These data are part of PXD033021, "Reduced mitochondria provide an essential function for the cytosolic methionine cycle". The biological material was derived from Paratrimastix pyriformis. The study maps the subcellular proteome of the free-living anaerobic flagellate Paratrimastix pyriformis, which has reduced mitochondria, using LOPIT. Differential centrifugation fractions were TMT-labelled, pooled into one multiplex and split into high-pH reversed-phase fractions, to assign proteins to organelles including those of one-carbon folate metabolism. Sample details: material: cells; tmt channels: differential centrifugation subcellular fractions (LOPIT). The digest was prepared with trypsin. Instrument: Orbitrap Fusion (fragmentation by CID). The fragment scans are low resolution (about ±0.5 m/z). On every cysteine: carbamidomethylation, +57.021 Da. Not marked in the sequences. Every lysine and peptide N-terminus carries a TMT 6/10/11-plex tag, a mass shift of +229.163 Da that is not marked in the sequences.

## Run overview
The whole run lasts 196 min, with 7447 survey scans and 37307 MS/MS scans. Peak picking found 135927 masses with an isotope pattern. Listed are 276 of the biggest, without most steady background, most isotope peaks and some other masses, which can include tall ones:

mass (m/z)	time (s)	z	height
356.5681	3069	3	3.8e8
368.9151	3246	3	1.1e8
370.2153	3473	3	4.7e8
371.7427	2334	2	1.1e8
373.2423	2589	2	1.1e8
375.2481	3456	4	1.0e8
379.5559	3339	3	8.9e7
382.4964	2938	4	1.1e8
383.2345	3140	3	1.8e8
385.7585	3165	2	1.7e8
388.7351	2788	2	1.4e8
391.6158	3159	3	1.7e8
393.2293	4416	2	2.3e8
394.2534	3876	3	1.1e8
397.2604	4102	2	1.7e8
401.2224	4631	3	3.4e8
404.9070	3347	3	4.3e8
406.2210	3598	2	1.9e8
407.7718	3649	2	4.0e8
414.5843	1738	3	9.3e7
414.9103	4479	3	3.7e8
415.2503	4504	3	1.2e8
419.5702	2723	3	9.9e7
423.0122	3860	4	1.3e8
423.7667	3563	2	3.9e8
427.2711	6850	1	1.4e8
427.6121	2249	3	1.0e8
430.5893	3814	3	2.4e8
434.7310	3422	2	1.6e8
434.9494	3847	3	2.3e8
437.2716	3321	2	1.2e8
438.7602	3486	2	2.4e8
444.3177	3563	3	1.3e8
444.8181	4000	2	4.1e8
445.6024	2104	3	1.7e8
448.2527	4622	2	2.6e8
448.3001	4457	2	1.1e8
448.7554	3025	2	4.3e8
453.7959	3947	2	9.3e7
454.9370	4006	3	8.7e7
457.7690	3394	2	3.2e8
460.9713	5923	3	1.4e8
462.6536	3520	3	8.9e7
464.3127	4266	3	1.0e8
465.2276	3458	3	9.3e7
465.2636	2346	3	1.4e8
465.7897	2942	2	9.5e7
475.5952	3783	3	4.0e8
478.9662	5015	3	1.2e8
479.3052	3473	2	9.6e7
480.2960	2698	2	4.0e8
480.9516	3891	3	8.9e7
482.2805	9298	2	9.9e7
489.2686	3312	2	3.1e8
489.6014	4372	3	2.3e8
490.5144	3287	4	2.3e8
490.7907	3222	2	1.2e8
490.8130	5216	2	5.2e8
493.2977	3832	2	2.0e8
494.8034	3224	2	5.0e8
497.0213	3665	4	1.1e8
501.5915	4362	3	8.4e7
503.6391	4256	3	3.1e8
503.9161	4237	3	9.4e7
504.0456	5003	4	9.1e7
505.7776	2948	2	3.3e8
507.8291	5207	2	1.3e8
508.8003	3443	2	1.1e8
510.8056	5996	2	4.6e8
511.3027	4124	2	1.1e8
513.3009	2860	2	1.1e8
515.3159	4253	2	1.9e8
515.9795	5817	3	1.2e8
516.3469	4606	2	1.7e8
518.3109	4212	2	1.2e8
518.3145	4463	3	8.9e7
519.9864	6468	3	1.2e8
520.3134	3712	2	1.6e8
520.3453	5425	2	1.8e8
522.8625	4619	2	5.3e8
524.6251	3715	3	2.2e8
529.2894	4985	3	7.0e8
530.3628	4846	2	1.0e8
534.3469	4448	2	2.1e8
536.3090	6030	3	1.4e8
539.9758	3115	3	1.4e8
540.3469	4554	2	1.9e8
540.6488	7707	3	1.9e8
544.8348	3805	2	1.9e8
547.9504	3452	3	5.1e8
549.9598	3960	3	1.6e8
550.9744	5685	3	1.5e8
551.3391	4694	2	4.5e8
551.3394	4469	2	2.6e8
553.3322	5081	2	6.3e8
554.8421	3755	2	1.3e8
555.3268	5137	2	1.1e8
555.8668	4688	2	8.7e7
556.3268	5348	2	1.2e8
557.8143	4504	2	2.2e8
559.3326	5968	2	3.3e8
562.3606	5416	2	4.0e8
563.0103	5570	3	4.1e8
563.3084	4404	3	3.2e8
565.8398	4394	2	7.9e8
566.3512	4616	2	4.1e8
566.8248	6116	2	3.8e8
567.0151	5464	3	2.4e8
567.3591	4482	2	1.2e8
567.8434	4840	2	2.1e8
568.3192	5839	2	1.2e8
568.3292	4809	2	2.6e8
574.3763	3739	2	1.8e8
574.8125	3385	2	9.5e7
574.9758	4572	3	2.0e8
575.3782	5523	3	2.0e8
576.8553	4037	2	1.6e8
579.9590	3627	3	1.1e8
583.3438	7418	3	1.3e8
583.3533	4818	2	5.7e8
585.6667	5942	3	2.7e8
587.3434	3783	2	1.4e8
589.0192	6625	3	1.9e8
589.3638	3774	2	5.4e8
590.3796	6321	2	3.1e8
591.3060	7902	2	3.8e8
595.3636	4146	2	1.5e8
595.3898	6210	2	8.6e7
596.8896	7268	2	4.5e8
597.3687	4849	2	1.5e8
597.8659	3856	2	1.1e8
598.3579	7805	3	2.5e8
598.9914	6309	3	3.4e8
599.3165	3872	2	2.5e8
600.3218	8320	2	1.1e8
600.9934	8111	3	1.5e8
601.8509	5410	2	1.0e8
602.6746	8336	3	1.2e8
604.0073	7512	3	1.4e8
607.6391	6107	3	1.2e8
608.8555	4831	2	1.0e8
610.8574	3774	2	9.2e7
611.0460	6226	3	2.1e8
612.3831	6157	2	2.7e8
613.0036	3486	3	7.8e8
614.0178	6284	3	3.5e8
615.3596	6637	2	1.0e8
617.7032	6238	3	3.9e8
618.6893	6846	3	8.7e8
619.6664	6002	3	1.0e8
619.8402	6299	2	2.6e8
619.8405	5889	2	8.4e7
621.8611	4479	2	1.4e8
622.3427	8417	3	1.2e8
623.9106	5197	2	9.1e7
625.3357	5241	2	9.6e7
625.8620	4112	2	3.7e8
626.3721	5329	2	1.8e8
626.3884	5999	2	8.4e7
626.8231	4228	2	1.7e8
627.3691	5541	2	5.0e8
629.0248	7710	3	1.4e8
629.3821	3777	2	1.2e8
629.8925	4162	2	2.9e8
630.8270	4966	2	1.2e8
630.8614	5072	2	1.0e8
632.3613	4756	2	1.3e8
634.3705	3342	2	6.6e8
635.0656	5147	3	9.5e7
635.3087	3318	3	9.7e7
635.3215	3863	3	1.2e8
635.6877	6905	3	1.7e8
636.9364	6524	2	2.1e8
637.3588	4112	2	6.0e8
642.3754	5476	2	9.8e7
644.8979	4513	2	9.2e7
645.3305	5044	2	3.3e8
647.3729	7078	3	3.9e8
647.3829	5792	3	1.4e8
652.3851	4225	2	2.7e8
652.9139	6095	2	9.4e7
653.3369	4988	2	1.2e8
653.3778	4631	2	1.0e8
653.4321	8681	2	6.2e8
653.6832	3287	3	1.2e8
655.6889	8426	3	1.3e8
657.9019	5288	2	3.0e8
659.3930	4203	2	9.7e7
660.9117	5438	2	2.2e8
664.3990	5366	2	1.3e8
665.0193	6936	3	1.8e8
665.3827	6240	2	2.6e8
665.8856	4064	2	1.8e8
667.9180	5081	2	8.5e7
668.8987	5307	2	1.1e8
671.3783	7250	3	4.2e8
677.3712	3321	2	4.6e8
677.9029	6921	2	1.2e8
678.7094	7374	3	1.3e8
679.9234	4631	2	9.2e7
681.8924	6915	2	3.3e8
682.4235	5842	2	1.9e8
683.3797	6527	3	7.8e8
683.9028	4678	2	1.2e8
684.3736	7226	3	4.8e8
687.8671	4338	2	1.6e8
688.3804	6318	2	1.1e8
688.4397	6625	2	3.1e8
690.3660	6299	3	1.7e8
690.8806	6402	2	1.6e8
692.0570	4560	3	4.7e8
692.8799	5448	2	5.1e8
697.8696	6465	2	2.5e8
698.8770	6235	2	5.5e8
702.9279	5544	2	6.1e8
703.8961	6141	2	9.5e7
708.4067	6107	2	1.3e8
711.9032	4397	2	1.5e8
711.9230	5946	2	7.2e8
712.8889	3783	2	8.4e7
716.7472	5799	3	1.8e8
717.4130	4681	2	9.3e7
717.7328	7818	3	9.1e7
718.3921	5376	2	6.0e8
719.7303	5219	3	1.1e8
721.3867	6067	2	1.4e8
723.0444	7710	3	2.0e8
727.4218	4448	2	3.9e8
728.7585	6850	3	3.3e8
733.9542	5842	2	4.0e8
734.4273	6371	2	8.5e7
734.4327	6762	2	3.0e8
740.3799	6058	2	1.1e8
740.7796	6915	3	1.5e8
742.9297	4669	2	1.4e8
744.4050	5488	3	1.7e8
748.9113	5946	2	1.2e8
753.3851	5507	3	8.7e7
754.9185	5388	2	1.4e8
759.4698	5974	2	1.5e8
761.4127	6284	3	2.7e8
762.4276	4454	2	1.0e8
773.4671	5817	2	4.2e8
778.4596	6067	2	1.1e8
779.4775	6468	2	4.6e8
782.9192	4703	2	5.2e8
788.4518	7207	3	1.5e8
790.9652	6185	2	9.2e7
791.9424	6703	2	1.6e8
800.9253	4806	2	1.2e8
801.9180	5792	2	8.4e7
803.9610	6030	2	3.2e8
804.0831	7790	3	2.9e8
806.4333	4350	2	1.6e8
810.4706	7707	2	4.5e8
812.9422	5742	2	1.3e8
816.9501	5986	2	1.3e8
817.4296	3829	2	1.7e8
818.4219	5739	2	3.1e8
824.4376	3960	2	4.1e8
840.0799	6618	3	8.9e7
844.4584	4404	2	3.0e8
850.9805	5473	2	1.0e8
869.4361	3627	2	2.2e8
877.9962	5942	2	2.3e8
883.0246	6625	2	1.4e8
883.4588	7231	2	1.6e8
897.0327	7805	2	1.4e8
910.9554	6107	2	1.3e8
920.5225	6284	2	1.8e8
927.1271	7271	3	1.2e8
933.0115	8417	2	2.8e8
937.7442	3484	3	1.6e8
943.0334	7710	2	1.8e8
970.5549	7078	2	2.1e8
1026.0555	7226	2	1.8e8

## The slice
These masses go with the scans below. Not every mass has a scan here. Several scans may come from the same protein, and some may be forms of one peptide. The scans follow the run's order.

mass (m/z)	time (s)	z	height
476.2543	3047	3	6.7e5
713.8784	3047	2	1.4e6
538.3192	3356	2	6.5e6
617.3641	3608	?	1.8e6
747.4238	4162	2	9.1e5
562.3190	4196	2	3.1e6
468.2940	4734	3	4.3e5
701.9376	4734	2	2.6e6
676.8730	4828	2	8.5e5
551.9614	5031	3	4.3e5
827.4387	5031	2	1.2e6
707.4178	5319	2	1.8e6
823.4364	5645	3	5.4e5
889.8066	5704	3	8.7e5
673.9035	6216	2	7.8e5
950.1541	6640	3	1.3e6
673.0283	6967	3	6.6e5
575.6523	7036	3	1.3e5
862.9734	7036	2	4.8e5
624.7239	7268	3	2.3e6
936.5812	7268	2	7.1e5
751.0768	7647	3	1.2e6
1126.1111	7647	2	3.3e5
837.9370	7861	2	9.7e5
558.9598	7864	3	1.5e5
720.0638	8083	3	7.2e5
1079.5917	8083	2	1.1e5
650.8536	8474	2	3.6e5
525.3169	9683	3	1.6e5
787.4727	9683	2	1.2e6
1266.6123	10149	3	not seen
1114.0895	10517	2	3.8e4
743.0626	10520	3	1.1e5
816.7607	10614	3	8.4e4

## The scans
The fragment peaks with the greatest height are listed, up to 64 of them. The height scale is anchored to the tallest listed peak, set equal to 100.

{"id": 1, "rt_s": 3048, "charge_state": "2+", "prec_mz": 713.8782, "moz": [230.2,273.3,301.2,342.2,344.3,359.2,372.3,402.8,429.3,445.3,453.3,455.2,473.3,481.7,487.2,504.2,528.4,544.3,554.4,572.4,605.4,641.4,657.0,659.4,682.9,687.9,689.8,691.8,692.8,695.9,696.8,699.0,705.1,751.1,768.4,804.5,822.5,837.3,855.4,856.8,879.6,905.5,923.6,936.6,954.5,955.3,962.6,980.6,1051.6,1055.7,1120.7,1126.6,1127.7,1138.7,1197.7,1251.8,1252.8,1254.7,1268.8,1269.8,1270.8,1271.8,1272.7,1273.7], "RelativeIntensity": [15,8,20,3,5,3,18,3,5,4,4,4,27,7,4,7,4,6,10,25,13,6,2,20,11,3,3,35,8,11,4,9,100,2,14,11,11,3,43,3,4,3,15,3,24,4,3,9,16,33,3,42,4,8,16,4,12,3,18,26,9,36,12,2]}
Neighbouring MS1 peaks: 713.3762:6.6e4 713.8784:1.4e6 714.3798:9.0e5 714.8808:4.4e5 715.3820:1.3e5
Top hit: AATVSYTGASNR
ID confidence: confident, 99%
Fragment annotation:
mz,ion
504.2,y5
605.4,y6
768.4,y7
855.4,y8
954.5,y9
1055.7,y10
528.4,y10 2+
1126.6,y11
301.2,b1
372.3,b2
473.3,b3
572.4,b4
659.4,b5
822.5,b6
923.6,b7
980.6,b8
1051.6,b9
1138.7,b10
359.2,y3-NH3
429.3,y4-H2O
487.2,y5-NH3
936.6,y9-H2O
455.2,b3-H2O
554.4,b4-H2O
641.4,b5-H2O
804.5,b6-H2O
905.5,b7-H2O
962.6,b8-H2O
1120.7,b10-H2O
273.3,a1
344.3,a2
445.3,a3
544.3,a4
705.1,parent-H2O 2+
955.3,y9 13C
1127.7,y11 13C

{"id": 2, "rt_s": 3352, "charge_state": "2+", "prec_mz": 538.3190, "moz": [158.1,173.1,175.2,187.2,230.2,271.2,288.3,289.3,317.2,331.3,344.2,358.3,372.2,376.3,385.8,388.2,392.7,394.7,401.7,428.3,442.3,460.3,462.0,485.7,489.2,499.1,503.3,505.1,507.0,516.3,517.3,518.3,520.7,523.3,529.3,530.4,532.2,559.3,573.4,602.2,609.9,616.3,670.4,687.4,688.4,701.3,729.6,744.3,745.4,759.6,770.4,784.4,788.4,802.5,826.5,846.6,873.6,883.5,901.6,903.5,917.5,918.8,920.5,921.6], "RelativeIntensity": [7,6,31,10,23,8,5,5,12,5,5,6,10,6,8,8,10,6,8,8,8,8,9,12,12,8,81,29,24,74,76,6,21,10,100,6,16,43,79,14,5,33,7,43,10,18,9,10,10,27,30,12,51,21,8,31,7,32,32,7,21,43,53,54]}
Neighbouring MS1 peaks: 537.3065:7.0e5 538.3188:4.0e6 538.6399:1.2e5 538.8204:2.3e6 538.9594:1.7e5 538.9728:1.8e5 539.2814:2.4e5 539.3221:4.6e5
Top hit: TGDVVTVR
ID confidence: probable, 95%
Fragment annotation:
mz,ion
175.2,y1
573.4,y5
688.4,y6
745.4,y7
331.3,b1
388.2,b2
503.3,b3
602.2,b4
701.3,b5
802.5,b6
901.6,b7
158.1,y1-NH3
358.3,y3-NH3
670.4,y6-H2O
784.4,b6-H2O
873.6,a7
529.3,parent-H2O 2+

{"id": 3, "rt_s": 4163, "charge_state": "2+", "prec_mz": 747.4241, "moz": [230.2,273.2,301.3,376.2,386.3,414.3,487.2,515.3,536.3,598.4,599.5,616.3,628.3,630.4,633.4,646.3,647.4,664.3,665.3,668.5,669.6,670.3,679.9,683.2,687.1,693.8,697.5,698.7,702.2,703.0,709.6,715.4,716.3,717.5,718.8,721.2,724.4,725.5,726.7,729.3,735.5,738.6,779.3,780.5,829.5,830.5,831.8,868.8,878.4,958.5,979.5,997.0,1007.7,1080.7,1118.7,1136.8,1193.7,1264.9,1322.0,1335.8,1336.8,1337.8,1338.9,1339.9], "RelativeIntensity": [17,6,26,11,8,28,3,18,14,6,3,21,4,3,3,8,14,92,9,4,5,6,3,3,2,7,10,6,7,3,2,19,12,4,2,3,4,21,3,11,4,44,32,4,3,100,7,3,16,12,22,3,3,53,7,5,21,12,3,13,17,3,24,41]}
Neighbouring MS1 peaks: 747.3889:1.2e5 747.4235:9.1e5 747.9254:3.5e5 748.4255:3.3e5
Top hit: AITTVDQCK
ID confidence: confident, 99%
Fragment annotation:
mz,ion
376.2,y1
536.3,y2
664.3,y3
779.3,y4
878.4,y5
979.5,y6
1080.7,y7
1193.7,y8
301.3,b1
414.3,b2
515.3,b3
616.3,b4
715.4,b5
830.5,b6
958.5,b7
1118.7,b8
646.3,y3-H2O
647.4,y3-NH3
598.4,b4-H2O
697.5,b5-H2O
273.2,a1
386.3,a2
738.6,parent-H2O 2+
599.5,b4-H2O 13C
665.3,y3 13C
780.5,y4 13C

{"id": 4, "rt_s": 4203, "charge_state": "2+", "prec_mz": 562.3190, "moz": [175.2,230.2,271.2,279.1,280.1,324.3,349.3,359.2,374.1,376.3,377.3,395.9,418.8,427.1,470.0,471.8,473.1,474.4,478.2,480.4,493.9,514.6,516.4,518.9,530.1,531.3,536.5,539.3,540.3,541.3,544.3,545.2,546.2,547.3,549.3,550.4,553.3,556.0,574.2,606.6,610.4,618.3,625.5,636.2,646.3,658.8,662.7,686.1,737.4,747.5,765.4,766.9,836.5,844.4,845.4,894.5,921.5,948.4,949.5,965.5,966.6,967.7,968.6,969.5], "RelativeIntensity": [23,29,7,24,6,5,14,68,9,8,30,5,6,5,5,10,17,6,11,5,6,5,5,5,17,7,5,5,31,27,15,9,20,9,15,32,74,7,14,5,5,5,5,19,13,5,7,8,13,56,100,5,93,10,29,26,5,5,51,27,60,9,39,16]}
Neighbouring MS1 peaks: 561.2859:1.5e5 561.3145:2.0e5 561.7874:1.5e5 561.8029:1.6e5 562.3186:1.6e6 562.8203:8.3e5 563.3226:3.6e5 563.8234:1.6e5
Top hit: FTASEAIR
ID confidence: likely, 80%
Could also be: FTASEALR (unlikely, 15%)
I/L variants: identical fragment masses.
Fragment annotation (top candidate):
mz,ion
175.2,y1
359.2,y3
646.3,y6
747.5,y7
377.3,b1
478.2,b2
549.3,b3
636.2,b4
765.4,b5
836.5,b6
949.5,b7
271.2,y2-NH3
618.3,b4-H2O
349.3,a1
737.4,a5
921.5,a7
553.3,parent-H2O 2+

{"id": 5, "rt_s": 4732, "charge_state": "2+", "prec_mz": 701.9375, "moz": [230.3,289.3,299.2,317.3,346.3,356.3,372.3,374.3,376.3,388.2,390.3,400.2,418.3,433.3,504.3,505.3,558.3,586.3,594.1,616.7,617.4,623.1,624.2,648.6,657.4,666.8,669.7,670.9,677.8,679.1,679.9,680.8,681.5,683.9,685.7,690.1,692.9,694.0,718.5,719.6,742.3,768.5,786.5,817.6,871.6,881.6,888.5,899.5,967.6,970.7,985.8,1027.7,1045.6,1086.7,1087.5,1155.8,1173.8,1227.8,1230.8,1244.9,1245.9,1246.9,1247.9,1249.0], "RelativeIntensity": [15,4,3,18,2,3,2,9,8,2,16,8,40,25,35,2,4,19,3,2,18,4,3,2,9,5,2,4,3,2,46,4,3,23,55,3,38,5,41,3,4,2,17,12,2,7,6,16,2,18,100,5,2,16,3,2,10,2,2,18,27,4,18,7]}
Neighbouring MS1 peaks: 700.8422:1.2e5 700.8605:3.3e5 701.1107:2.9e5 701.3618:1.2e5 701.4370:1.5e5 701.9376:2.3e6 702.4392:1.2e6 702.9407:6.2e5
Top hit: STPAVTIAGK
ID confidence: confident, 99%
Fragment annotation:
mz,ion
376.3,y1
433.3,y2
504.3,y3
617.4,y4
718.5,y5
817.6,y6
888.5,y7
985.8,y8
1086.7,y9
317.3,b1
418.3,b2
586.3,b4
685.7,b5
786.5,b6
899.5,b7
970.7,b8
1027.7,b9
967.6,y8-H2O
400.2,b2-H2O
768.5,b6-H2O
881.6,b7-H2O
289.3,a1
390.3,a2
558.3,a4
657.4,a5
692.9,parent-H2O 2+
505.3,y3 13C
719.6,y5 13C

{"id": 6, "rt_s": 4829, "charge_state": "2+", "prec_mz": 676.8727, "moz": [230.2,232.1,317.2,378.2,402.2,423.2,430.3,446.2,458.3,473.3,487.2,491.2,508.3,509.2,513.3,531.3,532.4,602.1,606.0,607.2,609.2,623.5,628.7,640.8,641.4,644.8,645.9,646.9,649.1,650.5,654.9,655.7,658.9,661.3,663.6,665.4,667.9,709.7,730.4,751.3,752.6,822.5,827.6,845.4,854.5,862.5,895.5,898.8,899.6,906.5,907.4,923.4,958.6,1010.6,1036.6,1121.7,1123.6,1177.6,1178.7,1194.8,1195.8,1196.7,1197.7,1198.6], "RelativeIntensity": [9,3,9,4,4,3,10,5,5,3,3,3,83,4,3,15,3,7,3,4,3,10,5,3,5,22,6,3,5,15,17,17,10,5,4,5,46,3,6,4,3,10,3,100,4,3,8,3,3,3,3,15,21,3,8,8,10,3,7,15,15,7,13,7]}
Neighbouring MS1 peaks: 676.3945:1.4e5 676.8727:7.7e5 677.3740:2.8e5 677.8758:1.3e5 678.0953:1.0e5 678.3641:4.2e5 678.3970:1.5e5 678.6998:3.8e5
Top hit: SITAQDLYGR
ID confidence: confident, 99%
Fragment annotation:
mz,ion
232.1,y2
508.3,y4
623.5,y5
751.3,y6
822.5,y7
923.4,y8
1036.6,y9
317.2,b1
430.3,b2
531.3,b3
730.4,b5
845.4,b6
958.6,b7
1121.7,b8
1178.7,b9
378.2,y3-NH3
491.2,y4-NH3
906.5,y8-NH3
513.3,b3-H2O
827.6,b6-H2O
402.2,a2
667.9,parent-H2O 2+
509.2,y4 13C
532.4,b3 13C

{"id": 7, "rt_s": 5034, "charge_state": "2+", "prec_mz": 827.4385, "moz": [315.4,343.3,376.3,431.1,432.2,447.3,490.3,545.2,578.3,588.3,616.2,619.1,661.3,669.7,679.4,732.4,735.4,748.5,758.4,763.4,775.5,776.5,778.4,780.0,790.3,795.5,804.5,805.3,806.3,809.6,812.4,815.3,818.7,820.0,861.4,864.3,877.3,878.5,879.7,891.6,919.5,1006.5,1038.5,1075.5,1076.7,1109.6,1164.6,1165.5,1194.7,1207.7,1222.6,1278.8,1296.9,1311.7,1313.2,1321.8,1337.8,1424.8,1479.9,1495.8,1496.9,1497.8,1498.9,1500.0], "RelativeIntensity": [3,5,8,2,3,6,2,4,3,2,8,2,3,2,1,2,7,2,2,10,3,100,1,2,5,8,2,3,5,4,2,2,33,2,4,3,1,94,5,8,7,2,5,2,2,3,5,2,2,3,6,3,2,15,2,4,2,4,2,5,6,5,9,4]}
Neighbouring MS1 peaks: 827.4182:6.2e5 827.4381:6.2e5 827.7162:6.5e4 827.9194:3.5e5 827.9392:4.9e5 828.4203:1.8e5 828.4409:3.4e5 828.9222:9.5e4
Top hit: SNNAFDPTMAK
ID confidence: confident, 99%
Fragment annotation:
mz,ion
376.3,y1
447.3,y2
578.3,y3
679.4,y4
776.5,y5
891.6,y6
1038.5,y7
1109.6,y8
545.2,b3
616.2,b4
763.4,b5
878.5,b6
1207.7,b9
661.3,y4-H2O
758.4,y5-H2O
861.4,b6-NH3
588.3,a4
735.4,a5
818.7,parent-H2O 2+
879.7,b6 13C

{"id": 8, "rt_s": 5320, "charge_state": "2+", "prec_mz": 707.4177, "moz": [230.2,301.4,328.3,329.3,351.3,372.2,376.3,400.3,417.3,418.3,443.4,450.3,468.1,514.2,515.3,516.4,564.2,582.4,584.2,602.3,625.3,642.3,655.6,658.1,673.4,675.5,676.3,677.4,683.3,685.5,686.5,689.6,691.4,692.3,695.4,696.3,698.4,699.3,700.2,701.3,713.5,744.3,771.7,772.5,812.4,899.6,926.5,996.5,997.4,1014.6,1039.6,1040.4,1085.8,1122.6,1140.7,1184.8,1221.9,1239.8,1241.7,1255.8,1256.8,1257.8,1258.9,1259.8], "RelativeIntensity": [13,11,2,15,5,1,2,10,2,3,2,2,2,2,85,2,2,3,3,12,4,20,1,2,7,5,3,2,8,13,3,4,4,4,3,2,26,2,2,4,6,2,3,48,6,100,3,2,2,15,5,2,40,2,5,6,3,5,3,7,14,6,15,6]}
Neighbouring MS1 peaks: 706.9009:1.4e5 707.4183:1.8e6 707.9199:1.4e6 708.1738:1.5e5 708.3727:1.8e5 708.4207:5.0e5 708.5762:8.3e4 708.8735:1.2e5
Top hit: VADSVAPGLTVR
ID confidence: confident, 99%
Fragment annotation:
mz,ion
642.3,y6
713.5,y7
812.4,y8
899.6,y9
450.3,y9 2+
1014.6,y10
1085.8,y11
329.3,b1
400.3,b2
515.3,b3
602.3,b4
701.3,b5
772.5,b6
926.5,b8
1039.6,b9
1140.7,b10
1239.8,b11
625.3,y6-NH3
695.4,y7-H2O
996.5,y10-H2O
584.2,b4-H2O
683.3,b5-H2O
1221.9,b11-H2O
301.4,a1
673.4,a5
698.4,parent-H2O 2+
516.4,b3 13C
997.4,y10-H2O 13C
1040.4,b9 13C

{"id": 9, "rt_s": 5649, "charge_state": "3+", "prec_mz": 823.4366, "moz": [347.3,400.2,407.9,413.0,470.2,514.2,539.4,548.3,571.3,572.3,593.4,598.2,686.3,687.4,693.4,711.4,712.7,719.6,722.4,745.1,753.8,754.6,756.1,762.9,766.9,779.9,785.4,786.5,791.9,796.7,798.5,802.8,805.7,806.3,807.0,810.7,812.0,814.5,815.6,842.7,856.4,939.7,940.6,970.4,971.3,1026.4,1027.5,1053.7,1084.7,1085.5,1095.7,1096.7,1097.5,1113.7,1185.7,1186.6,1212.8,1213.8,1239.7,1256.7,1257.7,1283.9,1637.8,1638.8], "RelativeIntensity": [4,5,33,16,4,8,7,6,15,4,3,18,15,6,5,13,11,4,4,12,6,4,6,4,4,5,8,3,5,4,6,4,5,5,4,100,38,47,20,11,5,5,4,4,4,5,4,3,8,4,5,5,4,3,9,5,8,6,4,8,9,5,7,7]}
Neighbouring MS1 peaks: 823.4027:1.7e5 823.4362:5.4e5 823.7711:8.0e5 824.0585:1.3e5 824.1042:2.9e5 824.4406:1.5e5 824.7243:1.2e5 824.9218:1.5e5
Top hit: VAPTLLDSSVATNNAVDGTHTR
ID confidence: confident, 99%
Fragment annotation:
mz,ion
514.2,y4
571.3,y5
686.3,y6
785.4,y7
856.4,y8
970.4,y9
1084.7,y10
1185.7,y11
593.4,y11 2+
1256.7,y12
400.2,b2
598.2,b4
711.4,b5
939.7,b7
1113.7,b9
1212.8,b10
1283.9,b11
807.0,b14 2+
842.7,b15 2+
413.0,y3 or b6 2+
572.3,y5 13C
687.4,y6 13C
786.5,y7 13C
1085.5,y10 13C
1186.6,y11 13C
1213.8,b10 13C

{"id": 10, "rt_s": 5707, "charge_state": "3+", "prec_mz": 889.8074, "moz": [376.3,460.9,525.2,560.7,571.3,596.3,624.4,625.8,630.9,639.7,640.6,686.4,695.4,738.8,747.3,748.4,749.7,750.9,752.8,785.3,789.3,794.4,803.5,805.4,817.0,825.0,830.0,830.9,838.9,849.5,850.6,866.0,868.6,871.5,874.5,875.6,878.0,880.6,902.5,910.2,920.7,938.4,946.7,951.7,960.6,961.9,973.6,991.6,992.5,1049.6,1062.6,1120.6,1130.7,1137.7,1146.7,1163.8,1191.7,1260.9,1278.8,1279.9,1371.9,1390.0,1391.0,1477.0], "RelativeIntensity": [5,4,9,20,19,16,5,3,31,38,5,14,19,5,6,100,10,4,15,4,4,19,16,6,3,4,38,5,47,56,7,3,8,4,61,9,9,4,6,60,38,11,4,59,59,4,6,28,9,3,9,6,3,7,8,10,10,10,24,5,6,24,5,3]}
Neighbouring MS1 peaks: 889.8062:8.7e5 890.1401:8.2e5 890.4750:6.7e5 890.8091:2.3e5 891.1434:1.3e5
Top hit: EIVPHDEAASPETAAATPFQK
ID confidence: confident, 99%
Fragment annotation:
mz,ion
376.3,y1
748.4,y4
849.5,y5
920.7,y6
991.6,y7
1062.6,y8
1163.8,y9
1390.0,y11
695.4,y11 2+
1477.0,y12
571.3,b3
805.4,b5
1049.6,b7
525.2,b7 2+
1120.6,b8
560.7,b8 2+
1191.7,b9
596.3,b9 2+
1278.8,b10
639.7,b10 2+
752.8,b12 2+
803.5,b13 2+
838.9,b14 2+
910.2,b16 2+
960.6,b17 2+
973.6,y7-H2O
1371.9,y11-H2O
686.4,y11-H2O 2+
630.9,b10-H2O 2+
794.4,b13-H2O 2+
830.0,b14-H2O 2+
951.7,b17-H2O 2+
1137.7,b20-H2O 2+
874.5,y15 2+ or b15 2+
1146.7,b20 2+ or y9-NH3
850.6,y5 13C
992.5,y7 13C
1279.9,b10 13C
1391.0,y11 13C

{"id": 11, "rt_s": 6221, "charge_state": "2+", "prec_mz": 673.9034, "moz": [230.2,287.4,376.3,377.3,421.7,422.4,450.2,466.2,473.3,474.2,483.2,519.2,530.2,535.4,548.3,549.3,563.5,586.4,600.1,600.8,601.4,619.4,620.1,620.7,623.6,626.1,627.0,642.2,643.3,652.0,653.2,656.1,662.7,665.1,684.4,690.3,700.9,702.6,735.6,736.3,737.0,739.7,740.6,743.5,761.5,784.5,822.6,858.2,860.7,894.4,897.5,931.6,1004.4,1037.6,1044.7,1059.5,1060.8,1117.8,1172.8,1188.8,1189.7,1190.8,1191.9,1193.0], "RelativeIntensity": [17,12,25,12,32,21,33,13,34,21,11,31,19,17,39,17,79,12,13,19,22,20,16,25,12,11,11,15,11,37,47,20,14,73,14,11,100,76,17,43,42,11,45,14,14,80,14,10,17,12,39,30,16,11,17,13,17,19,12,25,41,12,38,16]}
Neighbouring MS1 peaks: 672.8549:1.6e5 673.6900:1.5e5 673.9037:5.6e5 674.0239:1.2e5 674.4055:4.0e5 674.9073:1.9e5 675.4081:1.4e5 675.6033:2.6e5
Top hit: GYLPTVALAGR
ID confidence: confident, 99%
Fragment annotation:
mz,ion
586.4,y6
784.5,y8
897.5,y9
1060.8,y10
450.2,b2
563.5,b3
761.5,b5
860.7,b6
931.6,b7
1044.7,b8
1172.8,b10
743.5,b5-H2O
535.4,a3
665.1,parent-H2O 2+

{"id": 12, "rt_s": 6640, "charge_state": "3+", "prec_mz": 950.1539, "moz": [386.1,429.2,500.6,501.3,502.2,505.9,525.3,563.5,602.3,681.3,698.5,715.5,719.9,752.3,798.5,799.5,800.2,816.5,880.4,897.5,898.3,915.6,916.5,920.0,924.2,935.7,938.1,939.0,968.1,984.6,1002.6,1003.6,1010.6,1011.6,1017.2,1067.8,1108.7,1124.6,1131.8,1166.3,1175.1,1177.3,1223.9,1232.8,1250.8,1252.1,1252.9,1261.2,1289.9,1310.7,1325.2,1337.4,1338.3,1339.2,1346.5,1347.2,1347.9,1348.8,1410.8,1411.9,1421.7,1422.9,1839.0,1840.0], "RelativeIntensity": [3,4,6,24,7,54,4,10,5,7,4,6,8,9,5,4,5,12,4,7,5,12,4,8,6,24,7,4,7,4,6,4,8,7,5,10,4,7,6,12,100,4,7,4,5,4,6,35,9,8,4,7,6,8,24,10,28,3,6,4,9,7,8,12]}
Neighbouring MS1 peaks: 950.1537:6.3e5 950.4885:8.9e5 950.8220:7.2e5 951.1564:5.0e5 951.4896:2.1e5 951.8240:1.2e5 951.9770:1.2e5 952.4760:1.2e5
Top hit: VGDTLTVSFTCPSEDLQAGVNRPR
ID confidence: confident, 99%
Fragment annotation:
mz,ion
698.5,y6
1010.6,y9
505.9,y9 2+
563.5,y10 2+
719.9,y13 2+
800.2,y14 2+
924.2,y16 2+
1017.2,y18 2+
1067.8,y19 2+
386.1,b2
501.3,b3
602.3,b4
715.5,b5
816.5,b6
915.6,b7
1002.6,b8
1250.8,b10
1410.8,b11
1839.0,b15
920.0,b15 2+
525.3,y4-NH3
681.3,y6-NH3
880.4,y8-NH3
1108.7,y10-NH3
1421.7,y13-NH3
1166.3,y21-NH3 2+
798.5,b6-H2O
984.6,b8-H2O
502.2,b3 13C
916.5,b7 13C
1003.6,b8 13C
1011.6,y9 13C
1411.9,b11 13C
1422.9,y13-NH3 13C

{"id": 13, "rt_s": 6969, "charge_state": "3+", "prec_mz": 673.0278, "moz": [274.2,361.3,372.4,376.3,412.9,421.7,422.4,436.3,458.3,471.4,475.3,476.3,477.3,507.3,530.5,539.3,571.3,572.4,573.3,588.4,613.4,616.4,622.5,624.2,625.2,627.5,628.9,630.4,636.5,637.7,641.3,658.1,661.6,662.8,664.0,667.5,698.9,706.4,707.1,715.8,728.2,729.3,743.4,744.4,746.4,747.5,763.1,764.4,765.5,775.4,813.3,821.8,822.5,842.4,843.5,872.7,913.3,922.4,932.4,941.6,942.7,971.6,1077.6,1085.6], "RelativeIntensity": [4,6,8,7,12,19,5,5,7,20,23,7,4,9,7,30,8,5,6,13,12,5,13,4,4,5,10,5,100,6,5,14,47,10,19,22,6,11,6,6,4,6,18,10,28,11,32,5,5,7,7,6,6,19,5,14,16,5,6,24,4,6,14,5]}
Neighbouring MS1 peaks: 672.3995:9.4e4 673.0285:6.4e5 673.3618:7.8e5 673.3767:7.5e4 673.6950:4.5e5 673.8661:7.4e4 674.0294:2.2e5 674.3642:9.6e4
Top hit: SGAQGLVENWASLNSVR
ID confidence: confident, 99%
Fragment annotation:
mz,ion
274.2,y2
361.3,y3
475.3,y4
746.4,y7
932.4,y8
822.5,y15 2+
573.3,b4
630.4,b5
743.4,b6
842.4,b7
971.6,b8
1085.6,b9
636.5,b10 2+
872.7,b15 2+
571.3,y5-NH3
628.9,y11-H2O 2+
613.4,b5-NH3
706.4,b12-H2O 2+
763.1,b13-H2O 2+
588.4,y5 or y10 2+
476.3,y4 13C
744.4,b6 13C
747.5,y7 13C
843.5,b7 13C

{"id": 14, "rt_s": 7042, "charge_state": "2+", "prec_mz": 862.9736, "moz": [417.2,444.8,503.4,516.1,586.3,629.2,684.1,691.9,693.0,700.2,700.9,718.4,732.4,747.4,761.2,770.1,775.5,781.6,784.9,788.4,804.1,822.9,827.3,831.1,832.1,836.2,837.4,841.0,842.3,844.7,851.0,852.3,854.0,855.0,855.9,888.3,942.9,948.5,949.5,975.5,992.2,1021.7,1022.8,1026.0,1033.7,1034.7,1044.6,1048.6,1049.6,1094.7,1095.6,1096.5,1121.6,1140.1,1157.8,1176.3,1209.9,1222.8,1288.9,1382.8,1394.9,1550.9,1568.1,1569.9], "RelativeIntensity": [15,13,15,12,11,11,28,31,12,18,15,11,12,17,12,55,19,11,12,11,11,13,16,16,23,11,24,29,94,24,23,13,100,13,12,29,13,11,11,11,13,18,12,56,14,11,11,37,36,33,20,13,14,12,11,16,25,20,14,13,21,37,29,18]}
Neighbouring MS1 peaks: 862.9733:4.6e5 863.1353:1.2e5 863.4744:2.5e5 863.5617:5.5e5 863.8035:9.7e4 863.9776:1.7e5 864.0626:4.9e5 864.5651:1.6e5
Top hit: TTATNGISSILFDR
ID confidence: confident, 99%
Fragment annotation:
mz,ion
837.4,y7
1121.6,y10
1222.8,y11
1394.9,y13
503.4,b3
718.4,b5
775.5,b6
975.5,b8
1288.9,b11
1550.9,b13
732.4,y6-H2O
586.3,b4-H2O
1044.6,b9-H2O
1157.8,b10-H2O
747.4,a6
854.0,parent-H2O 2+

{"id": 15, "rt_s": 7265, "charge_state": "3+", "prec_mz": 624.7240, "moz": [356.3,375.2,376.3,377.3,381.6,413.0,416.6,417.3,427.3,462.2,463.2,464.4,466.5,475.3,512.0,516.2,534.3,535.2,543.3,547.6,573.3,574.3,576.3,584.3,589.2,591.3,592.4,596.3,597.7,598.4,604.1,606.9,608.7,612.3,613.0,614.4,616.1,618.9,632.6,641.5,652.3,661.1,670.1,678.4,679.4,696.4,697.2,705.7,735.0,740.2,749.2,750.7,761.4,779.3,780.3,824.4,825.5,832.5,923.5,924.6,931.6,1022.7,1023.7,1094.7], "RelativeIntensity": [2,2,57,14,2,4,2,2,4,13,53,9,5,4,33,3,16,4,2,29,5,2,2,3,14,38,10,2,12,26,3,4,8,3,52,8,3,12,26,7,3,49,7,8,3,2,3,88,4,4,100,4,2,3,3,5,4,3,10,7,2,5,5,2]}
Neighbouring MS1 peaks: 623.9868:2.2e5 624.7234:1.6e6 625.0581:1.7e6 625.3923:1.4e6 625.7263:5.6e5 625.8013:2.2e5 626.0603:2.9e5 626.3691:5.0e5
Top hit: VLTAPLVVATSGASK
ID confidence: confident, 99%
Fragment annotation:
mz,ion
376.3,y1
463.2,y2
534.3,y3
591.3,y4
678.4,y5
475.3,y8 2+
614.4,b4
824.4,b6
923.5,b7
462.2,b7 2+
1022.7,b8
512.0,b8 2+
547.6,b9 2+
598.4,b10 2+
641.5,b11 2+
670.1,b12 2+
705.7,b13 2+
749.2,b14 2+
573.3,y4-H2O
832.5,y7-H2O
632.6,b11-H2O 2+
661.1,b12-H2O 2+
618.9,parent-H2O 3+
377.3,y1 13C
464.4,y2 13C
535.2,y3 13C
592.4,y4 13C
679.4,y5 13C
924.6,b7 13C

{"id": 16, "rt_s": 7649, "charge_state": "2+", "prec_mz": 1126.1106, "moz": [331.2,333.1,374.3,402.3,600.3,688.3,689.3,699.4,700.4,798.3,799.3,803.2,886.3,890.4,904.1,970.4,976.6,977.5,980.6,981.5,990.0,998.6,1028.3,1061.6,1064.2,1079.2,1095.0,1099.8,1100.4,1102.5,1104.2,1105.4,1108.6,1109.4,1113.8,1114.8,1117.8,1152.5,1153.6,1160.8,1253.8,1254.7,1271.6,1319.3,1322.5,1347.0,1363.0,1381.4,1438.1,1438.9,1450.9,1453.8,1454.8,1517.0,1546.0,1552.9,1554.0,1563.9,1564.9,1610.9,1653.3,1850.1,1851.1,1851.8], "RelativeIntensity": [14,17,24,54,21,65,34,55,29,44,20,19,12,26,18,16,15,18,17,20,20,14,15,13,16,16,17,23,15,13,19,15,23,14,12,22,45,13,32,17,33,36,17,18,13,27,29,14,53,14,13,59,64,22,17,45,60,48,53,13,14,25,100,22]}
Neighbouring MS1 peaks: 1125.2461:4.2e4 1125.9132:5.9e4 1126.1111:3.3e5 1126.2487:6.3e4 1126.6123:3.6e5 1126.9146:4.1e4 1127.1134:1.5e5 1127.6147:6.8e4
Top hit: TAPTVVSITYVSDLAGNTGR
ID confidence: confident, 99%
Fragment annotation:
mz,ion
333.1,y3
688.3,y7
890.4,y9
1152.5,y11
1253.8,y12
1453.8,y14
1552.9,y15
1850.1,y18
331.2,b1
402.3,b2
600.3,b4
699.4,b5
798.3,b6
998.6,b8
1099.8,b9
1563.9,b13
980.6,b8-H2O
1546.0,b13-H2O
374.3,a2
689.3,y7 13C
700.4,b5 13C
799.3,b6 13C
1454.8,y14 13C
1564.9,b13 13C

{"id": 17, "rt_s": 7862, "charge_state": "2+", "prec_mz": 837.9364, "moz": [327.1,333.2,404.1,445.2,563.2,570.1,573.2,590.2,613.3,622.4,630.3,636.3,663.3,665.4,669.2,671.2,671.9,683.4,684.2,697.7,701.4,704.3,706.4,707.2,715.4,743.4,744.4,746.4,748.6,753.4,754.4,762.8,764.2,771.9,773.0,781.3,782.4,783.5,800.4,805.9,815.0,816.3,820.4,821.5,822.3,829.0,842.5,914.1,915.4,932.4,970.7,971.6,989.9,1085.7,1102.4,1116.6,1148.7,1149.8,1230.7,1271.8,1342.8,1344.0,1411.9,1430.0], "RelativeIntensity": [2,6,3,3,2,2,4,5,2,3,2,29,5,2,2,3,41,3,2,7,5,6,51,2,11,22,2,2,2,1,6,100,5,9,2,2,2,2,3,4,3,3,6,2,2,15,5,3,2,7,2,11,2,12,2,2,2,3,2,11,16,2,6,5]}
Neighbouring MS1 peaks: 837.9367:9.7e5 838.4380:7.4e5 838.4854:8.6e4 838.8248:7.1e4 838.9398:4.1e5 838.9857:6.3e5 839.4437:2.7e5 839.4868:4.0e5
Against scan 13, the neutral mass is about 342.20 Da lighter. The peaks in common include scan 13's b6, b7, b8 and b9. Moved by the same mass: that scan's y7 to 404.1 (y4 here), y8 to 590.2 (y5 here).
Top hit: SGAQGLVENWASLN
ID confidence: confident, 99%
Fragment annotation:
mz,ion
333.2,y3
404.1,y4
590.2,y5
704.3,y6
932.4,y8
1230.7,y11
445.2,b3
743.4,b6
842.5,b7
971.6,b8
1085.7,b9
1271.8,b10
1342.8,b11
1430.0,b12
816.3,y7-NH3
1411.9,b12-H2O
715.4,a6
829.0,parent-H2O 2+
744.4,b6 13C
1344.0,b11 13C

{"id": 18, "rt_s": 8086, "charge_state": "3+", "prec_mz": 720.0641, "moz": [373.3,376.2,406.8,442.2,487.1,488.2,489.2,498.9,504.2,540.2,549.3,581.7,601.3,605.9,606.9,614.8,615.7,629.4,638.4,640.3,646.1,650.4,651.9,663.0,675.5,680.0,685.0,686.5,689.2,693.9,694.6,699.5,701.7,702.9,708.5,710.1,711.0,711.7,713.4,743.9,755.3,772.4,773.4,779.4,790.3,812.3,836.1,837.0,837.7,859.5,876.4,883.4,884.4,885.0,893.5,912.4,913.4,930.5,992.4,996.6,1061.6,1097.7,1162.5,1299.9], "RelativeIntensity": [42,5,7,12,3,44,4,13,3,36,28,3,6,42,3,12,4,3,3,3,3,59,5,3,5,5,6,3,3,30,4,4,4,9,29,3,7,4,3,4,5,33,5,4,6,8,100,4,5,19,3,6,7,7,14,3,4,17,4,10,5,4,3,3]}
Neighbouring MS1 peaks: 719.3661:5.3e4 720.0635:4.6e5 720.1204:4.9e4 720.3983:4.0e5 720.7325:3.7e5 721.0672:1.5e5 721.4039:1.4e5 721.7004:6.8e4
Top hit: TAPTLVAITMASGNLDPTR
ID confidence: confident, 99%
Fragment annotation:
mz,ion
373.3,y3
488.2,y4
601.3,y5
772.4,y7
859.5,y8
930.5,y9
1061.6,y10
1162.5,y11
638.4,y12 2+
812.3,b6
883.4,b7
442.2,b7 2+
996.6,b8
498.9,b8 2+
1097.7,b9
549.3,b9 2+
614.8,b10 2+
1299.9,b11
650.4,b11 2+
693.9,b12 2+
836.1,b15 2+
893.5,b16 2+
540.2,b9-H2O 2+
605.9,b10-H2O 2+
489.2,y4 13C
773.4,y7 13C

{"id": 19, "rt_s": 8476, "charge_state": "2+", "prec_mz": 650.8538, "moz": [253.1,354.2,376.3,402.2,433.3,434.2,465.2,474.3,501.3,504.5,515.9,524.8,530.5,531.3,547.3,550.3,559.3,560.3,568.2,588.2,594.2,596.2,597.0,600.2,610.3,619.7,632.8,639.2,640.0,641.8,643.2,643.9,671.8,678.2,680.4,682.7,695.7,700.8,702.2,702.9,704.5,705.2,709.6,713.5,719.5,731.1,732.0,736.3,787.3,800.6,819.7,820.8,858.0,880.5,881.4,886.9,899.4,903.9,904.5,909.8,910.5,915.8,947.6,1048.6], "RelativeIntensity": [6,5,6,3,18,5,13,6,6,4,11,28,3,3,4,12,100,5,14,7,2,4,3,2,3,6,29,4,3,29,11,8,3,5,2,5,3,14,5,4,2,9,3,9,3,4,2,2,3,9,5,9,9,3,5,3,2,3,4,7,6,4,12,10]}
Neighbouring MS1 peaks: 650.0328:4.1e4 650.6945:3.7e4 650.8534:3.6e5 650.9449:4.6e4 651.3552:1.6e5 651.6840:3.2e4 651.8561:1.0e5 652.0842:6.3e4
Top hit: TAPTLSFTSF
ID confidence: probable, 90%
Fragment annotation:
mz,ion
253.1,y2
354.2,y3
501.3,y4
588.2,y5
899.4,y8
402.2,b2
713.5,b5
800.6,b6
947.6,b7
1048.6,b8
881.4,y8-H2O
641.8,parent-H2O 2+

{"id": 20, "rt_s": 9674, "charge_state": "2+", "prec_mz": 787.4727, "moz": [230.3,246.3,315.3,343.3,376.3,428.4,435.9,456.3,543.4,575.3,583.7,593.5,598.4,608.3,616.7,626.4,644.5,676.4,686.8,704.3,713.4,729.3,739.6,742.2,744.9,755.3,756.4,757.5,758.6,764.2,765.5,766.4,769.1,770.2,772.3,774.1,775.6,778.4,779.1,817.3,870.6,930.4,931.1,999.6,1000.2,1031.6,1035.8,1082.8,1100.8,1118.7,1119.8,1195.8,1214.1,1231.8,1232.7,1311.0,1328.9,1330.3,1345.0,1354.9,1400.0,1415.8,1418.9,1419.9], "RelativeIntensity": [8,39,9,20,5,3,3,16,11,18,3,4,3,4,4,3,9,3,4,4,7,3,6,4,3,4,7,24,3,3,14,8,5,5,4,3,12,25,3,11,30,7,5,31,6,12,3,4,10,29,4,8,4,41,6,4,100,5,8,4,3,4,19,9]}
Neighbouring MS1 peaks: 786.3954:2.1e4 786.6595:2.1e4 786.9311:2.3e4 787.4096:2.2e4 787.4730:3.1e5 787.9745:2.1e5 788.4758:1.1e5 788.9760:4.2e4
Top hit: LISTLIETLDAR
ID confidence: confident, 99%
Fragment annotation:
mz,ion
246.3,y2
575.3,y5
817.3,y7
930.4,y8
1031.6,y9
1118.7,y10
1231.8,y11
343.3,b1
456.3,b2
543.4,b3
644.5,b4
757.5,b5
870.6,b6
999.6,b7
1100.8,b8
1328.9,b10
1400.0,b11
626.4,b4-H2O
739.6,b5-H2O
1082.8,b8-H2O
1195.8,b9-H2O
315.3,a1
428.4,a2
778.4,parent-H2O 2+
758.6,b5 13C
1119.8,y10 13C
1232.7,y11 13C

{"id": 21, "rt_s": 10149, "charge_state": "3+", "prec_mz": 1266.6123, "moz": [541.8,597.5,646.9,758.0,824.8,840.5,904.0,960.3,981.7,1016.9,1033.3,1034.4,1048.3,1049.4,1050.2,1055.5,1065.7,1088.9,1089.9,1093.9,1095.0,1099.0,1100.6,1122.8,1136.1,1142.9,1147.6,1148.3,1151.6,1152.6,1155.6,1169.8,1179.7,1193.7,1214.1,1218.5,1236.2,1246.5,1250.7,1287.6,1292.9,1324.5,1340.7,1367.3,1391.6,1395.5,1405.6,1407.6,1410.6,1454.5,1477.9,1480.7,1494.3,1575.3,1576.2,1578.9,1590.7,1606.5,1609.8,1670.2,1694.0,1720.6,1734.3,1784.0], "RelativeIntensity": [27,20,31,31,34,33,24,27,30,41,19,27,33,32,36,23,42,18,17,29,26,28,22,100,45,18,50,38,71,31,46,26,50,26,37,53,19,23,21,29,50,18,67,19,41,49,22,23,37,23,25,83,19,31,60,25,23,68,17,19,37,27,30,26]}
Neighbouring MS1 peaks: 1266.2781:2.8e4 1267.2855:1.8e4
Top hit: unknown

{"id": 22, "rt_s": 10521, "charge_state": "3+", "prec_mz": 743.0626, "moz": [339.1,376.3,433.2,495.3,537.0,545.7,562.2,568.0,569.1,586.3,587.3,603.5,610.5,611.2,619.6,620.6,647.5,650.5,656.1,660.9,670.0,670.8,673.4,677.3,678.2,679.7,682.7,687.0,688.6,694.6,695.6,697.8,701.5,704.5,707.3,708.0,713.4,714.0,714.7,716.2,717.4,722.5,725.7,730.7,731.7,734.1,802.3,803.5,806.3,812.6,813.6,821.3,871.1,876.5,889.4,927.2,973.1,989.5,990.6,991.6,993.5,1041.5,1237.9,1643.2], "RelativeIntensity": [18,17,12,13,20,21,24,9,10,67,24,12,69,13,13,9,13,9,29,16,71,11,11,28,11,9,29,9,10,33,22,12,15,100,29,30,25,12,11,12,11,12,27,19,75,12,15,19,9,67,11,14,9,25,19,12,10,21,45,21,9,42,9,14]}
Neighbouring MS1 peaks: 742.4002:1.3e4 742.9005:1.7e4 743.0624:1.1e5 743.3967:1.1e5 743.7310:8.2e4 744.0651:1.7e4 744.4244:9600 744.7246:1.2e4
Top hit: VGDYLVLTFTSSEPLQTGA
ID confidence: probable, 90%
Fragment annotation:
mz,ion
376.3,y4
586.3,y6
802.3,y8
889.4,y9
876.5,b6
989.5,b7
619.6,b9 2+
670.0,b10 2+
713.4,b11 2+
821.3,b13 2+
990.6,b16 2+
1041.5,b17 2+
610.5,b9-H2O 2+
660.9,b10-H2O 2+
704.5,b11-H2O 2+
812.6,b13-H2O 2+
587.3,y6 13C

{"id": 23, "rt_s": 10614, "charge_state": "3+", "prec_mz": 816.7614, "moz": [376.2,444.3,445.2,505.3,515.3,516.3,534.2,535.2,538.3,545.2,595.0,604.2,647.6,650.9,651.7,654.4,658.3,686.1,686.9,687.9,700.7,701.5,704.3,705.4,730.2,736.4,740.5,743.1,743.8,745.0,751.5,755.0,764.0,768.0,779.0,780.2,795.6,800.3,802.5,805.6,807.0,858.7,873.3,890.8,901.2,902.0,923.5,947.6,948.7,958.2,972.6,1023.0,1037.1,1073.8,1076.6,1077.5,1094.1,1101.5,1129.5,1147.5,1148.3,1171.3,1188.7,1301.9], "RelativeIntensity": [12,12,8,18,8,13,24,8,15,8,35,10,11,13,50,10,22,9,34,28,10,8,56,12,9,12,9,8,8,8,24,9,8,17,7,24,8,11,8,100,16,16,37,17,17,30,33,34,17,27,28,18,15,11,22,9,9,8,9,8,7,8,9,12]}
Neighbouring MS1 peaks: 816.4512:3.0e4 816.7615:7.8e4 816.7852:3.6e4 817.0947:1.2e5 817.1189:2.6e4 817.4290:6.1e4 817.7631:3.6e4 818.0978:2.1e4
Top hit: DSLLSLCGLLAEGWGLETER
ID confidence: confident, 99%
Fragment annotation:
mz,ion
534.2,y4
704.3,y6
947.6,y8
1076.6,y9
1147.5,y10
545.2,b3
658.3,b4
858.7,b6
1188.7,b9
595.0,b9 2+
1301.9,b10
651.7,b10 2+
686.9,b11 2+
751.5,b12 2+
780.2,b13 2+
873.3,b14 2+
958.2,b16 2+
1023.0,b17 2+
516.3,y4-H2O
535.2,y4 13C
705.4,y6 13C
948.7,y8 13C
1077.5,y9 13C
1148.3,y10 13C

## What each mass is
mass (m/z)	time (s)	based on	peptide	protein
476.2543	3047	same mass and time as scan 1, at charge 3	AATVSYTGASNR	Outer membrane protein (A0ABQ8UGU1)
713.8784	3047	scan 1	AATVSYTGASNR	Outer membrane protein (A0ABQ8UGU1)
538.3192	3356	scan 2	TGDVVTVR	Outer membrane protein (A0ABQ8UGU1)
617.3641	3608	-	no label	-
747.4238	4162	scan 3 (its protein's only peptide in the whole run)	AITTVDQCK	rRNA-processing protein EFG1 (A0ABQ8URK5) (rests on one peptide)
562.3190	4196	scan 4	FTASEAIR (I or L uncertain)	Outer membrane protein (A0ABQ8UGU1)
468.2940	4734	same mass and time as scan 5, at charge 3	STPAVTIAGK	Outer membrane protein (A0ABQ8UGU1)
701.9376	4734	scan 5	STPAVTIAGK	Outer membrane protein (A0ABQ8UGU1)
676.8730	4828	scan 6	SITAQDLYGR	Outer membrane protein (A0ABQ8UGU1)
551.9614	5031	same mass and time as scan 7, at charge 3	SNNAFDPTMAK	Outer membrane protein (A0ABQ8UGU1)
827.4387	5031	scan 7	SNNAFDPTMAK	Outer membrane protein (A0ABQ8UGU1)
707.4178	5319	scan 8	VADSVAPGLTVR	Outer membrane protein (A0ABQ8UGU1)
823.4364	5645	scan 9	VAPTLLDSSVATNNAVDGTHTR	Outer membrane protein (A0ABQ8UGU1)
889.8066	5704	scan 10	EIVPHDEAASPETAAATPFQK	Auxin transport protein BIG (A0ABQ8UE97)
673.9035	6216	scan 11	GYLPTVALAGR	Outer membrane protein (A0ABQ8UGU1)
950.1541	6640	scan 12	VGDTLTVSFTCPSEDLQAGVNRPR	Outer membrane protein (A0ABQ8UGU1)
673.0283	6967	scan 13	SGAQGLVENWASLNSVR	Glycoside hydrolase family 24 (A0ABQ8UDF7)
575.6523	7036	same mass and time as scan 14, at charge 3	TTATNGISSILFDR	Outer membrane protein (A0ABQ8UGU1)
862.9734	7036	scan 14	TTATNGISSILFDR	Outer membrane protein (A0ABQ8UGU1)
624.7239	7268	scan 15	VLTAPLVVATSGASK	Outer membrane protein (A0ABQ8UGU1)
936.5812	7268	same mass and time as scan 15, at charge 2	VLTAPLVVATSGASK	Outer membrane protein (A0ABQ8UGU1)
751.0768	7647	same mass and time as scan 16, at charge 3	TAPTVVSITYVSDLAGNTGR	Outer membrane protein (A0ABQ8UGU1)
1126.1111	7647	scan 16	TAPTVVSITYVSDLAGNTGR	Outer membrane protein (A0ABQ8UGU1)
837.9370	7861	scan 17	SGAQGLVENWASLN	Glycoside hydrolase family 24 (A0ABQ8UDF7)
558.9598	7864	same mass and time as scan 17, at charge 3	SGAQGLVENWASLN	Glycoside hydrolase family 24 (A0ABQ8UDF7)
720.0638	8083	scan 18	TAPTLVAITMASGNLDPTR	Outer membrane protein (A0ABQ8UGU1)
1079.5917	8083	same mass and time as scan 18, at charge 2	TAPTLVAITMASGNLDPTR	Outer membrane protein (A0ABQ8UGU1)
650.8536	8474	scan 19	TAPTLSFTSF	Outer membrane protein (A0ABQ8UGU1)
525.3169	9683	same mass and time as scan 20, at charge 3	LISTLIETLDAR	Auxin transport protein BIG (A0ABQ8UE97)
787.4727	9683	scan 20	LISTLIETLDAR	Auxin transport protein BIG (A0ABQ8UE97)
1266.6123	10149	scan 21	no label	-
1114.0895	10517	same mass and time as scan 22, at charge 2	VGDYLVLTFTSSEPLQTGA	Outer membrane protein (A0ABQ8UGU1)
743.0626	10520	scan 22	VGDYLVLTFTSSEPLQTGA	Outer membrane protein (A0ABQ8UGU1)
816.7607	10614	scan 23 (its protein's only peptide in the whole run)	DSLLSLCGLLAEGWGLETER	DUF913 domain-containing protein (A0ABQ8U504) (rests on one peptide)

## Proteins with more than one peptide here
- Scans 1, 2, 4, 5, 6, 7, 8, 9, 11, 12, 14, 15, 16, 18, 19 and 22: 16 peptides of Outer membrane protein (PAPYR_5865, A0ABQ8UGU1). These scans cover residues 701-715, 1314-1323, 2094-2103, 4274-4281, 4575-4594, 5262-5269, 6467-6485, 6592-6602, 7477-7490, 8961-8990, 9311-9322, 10619-10628, 10723-10744, 11518-11541 and 13632-13643 of its 14486 residues.
- Scans 10 and 20: 2 peptides of Auxin transport protein BIG (PAPYR_8636, A0ABQ8UE97). These scans cover residues 584-595 and 671-691 of its 820 residues.
- Scans 13 and 17: 2 peptides of Glycoside hydrolase family 24 (PAPYR_7221, A0ABQ8UDF7). These scans cover residues 111-127 of its 191 residues.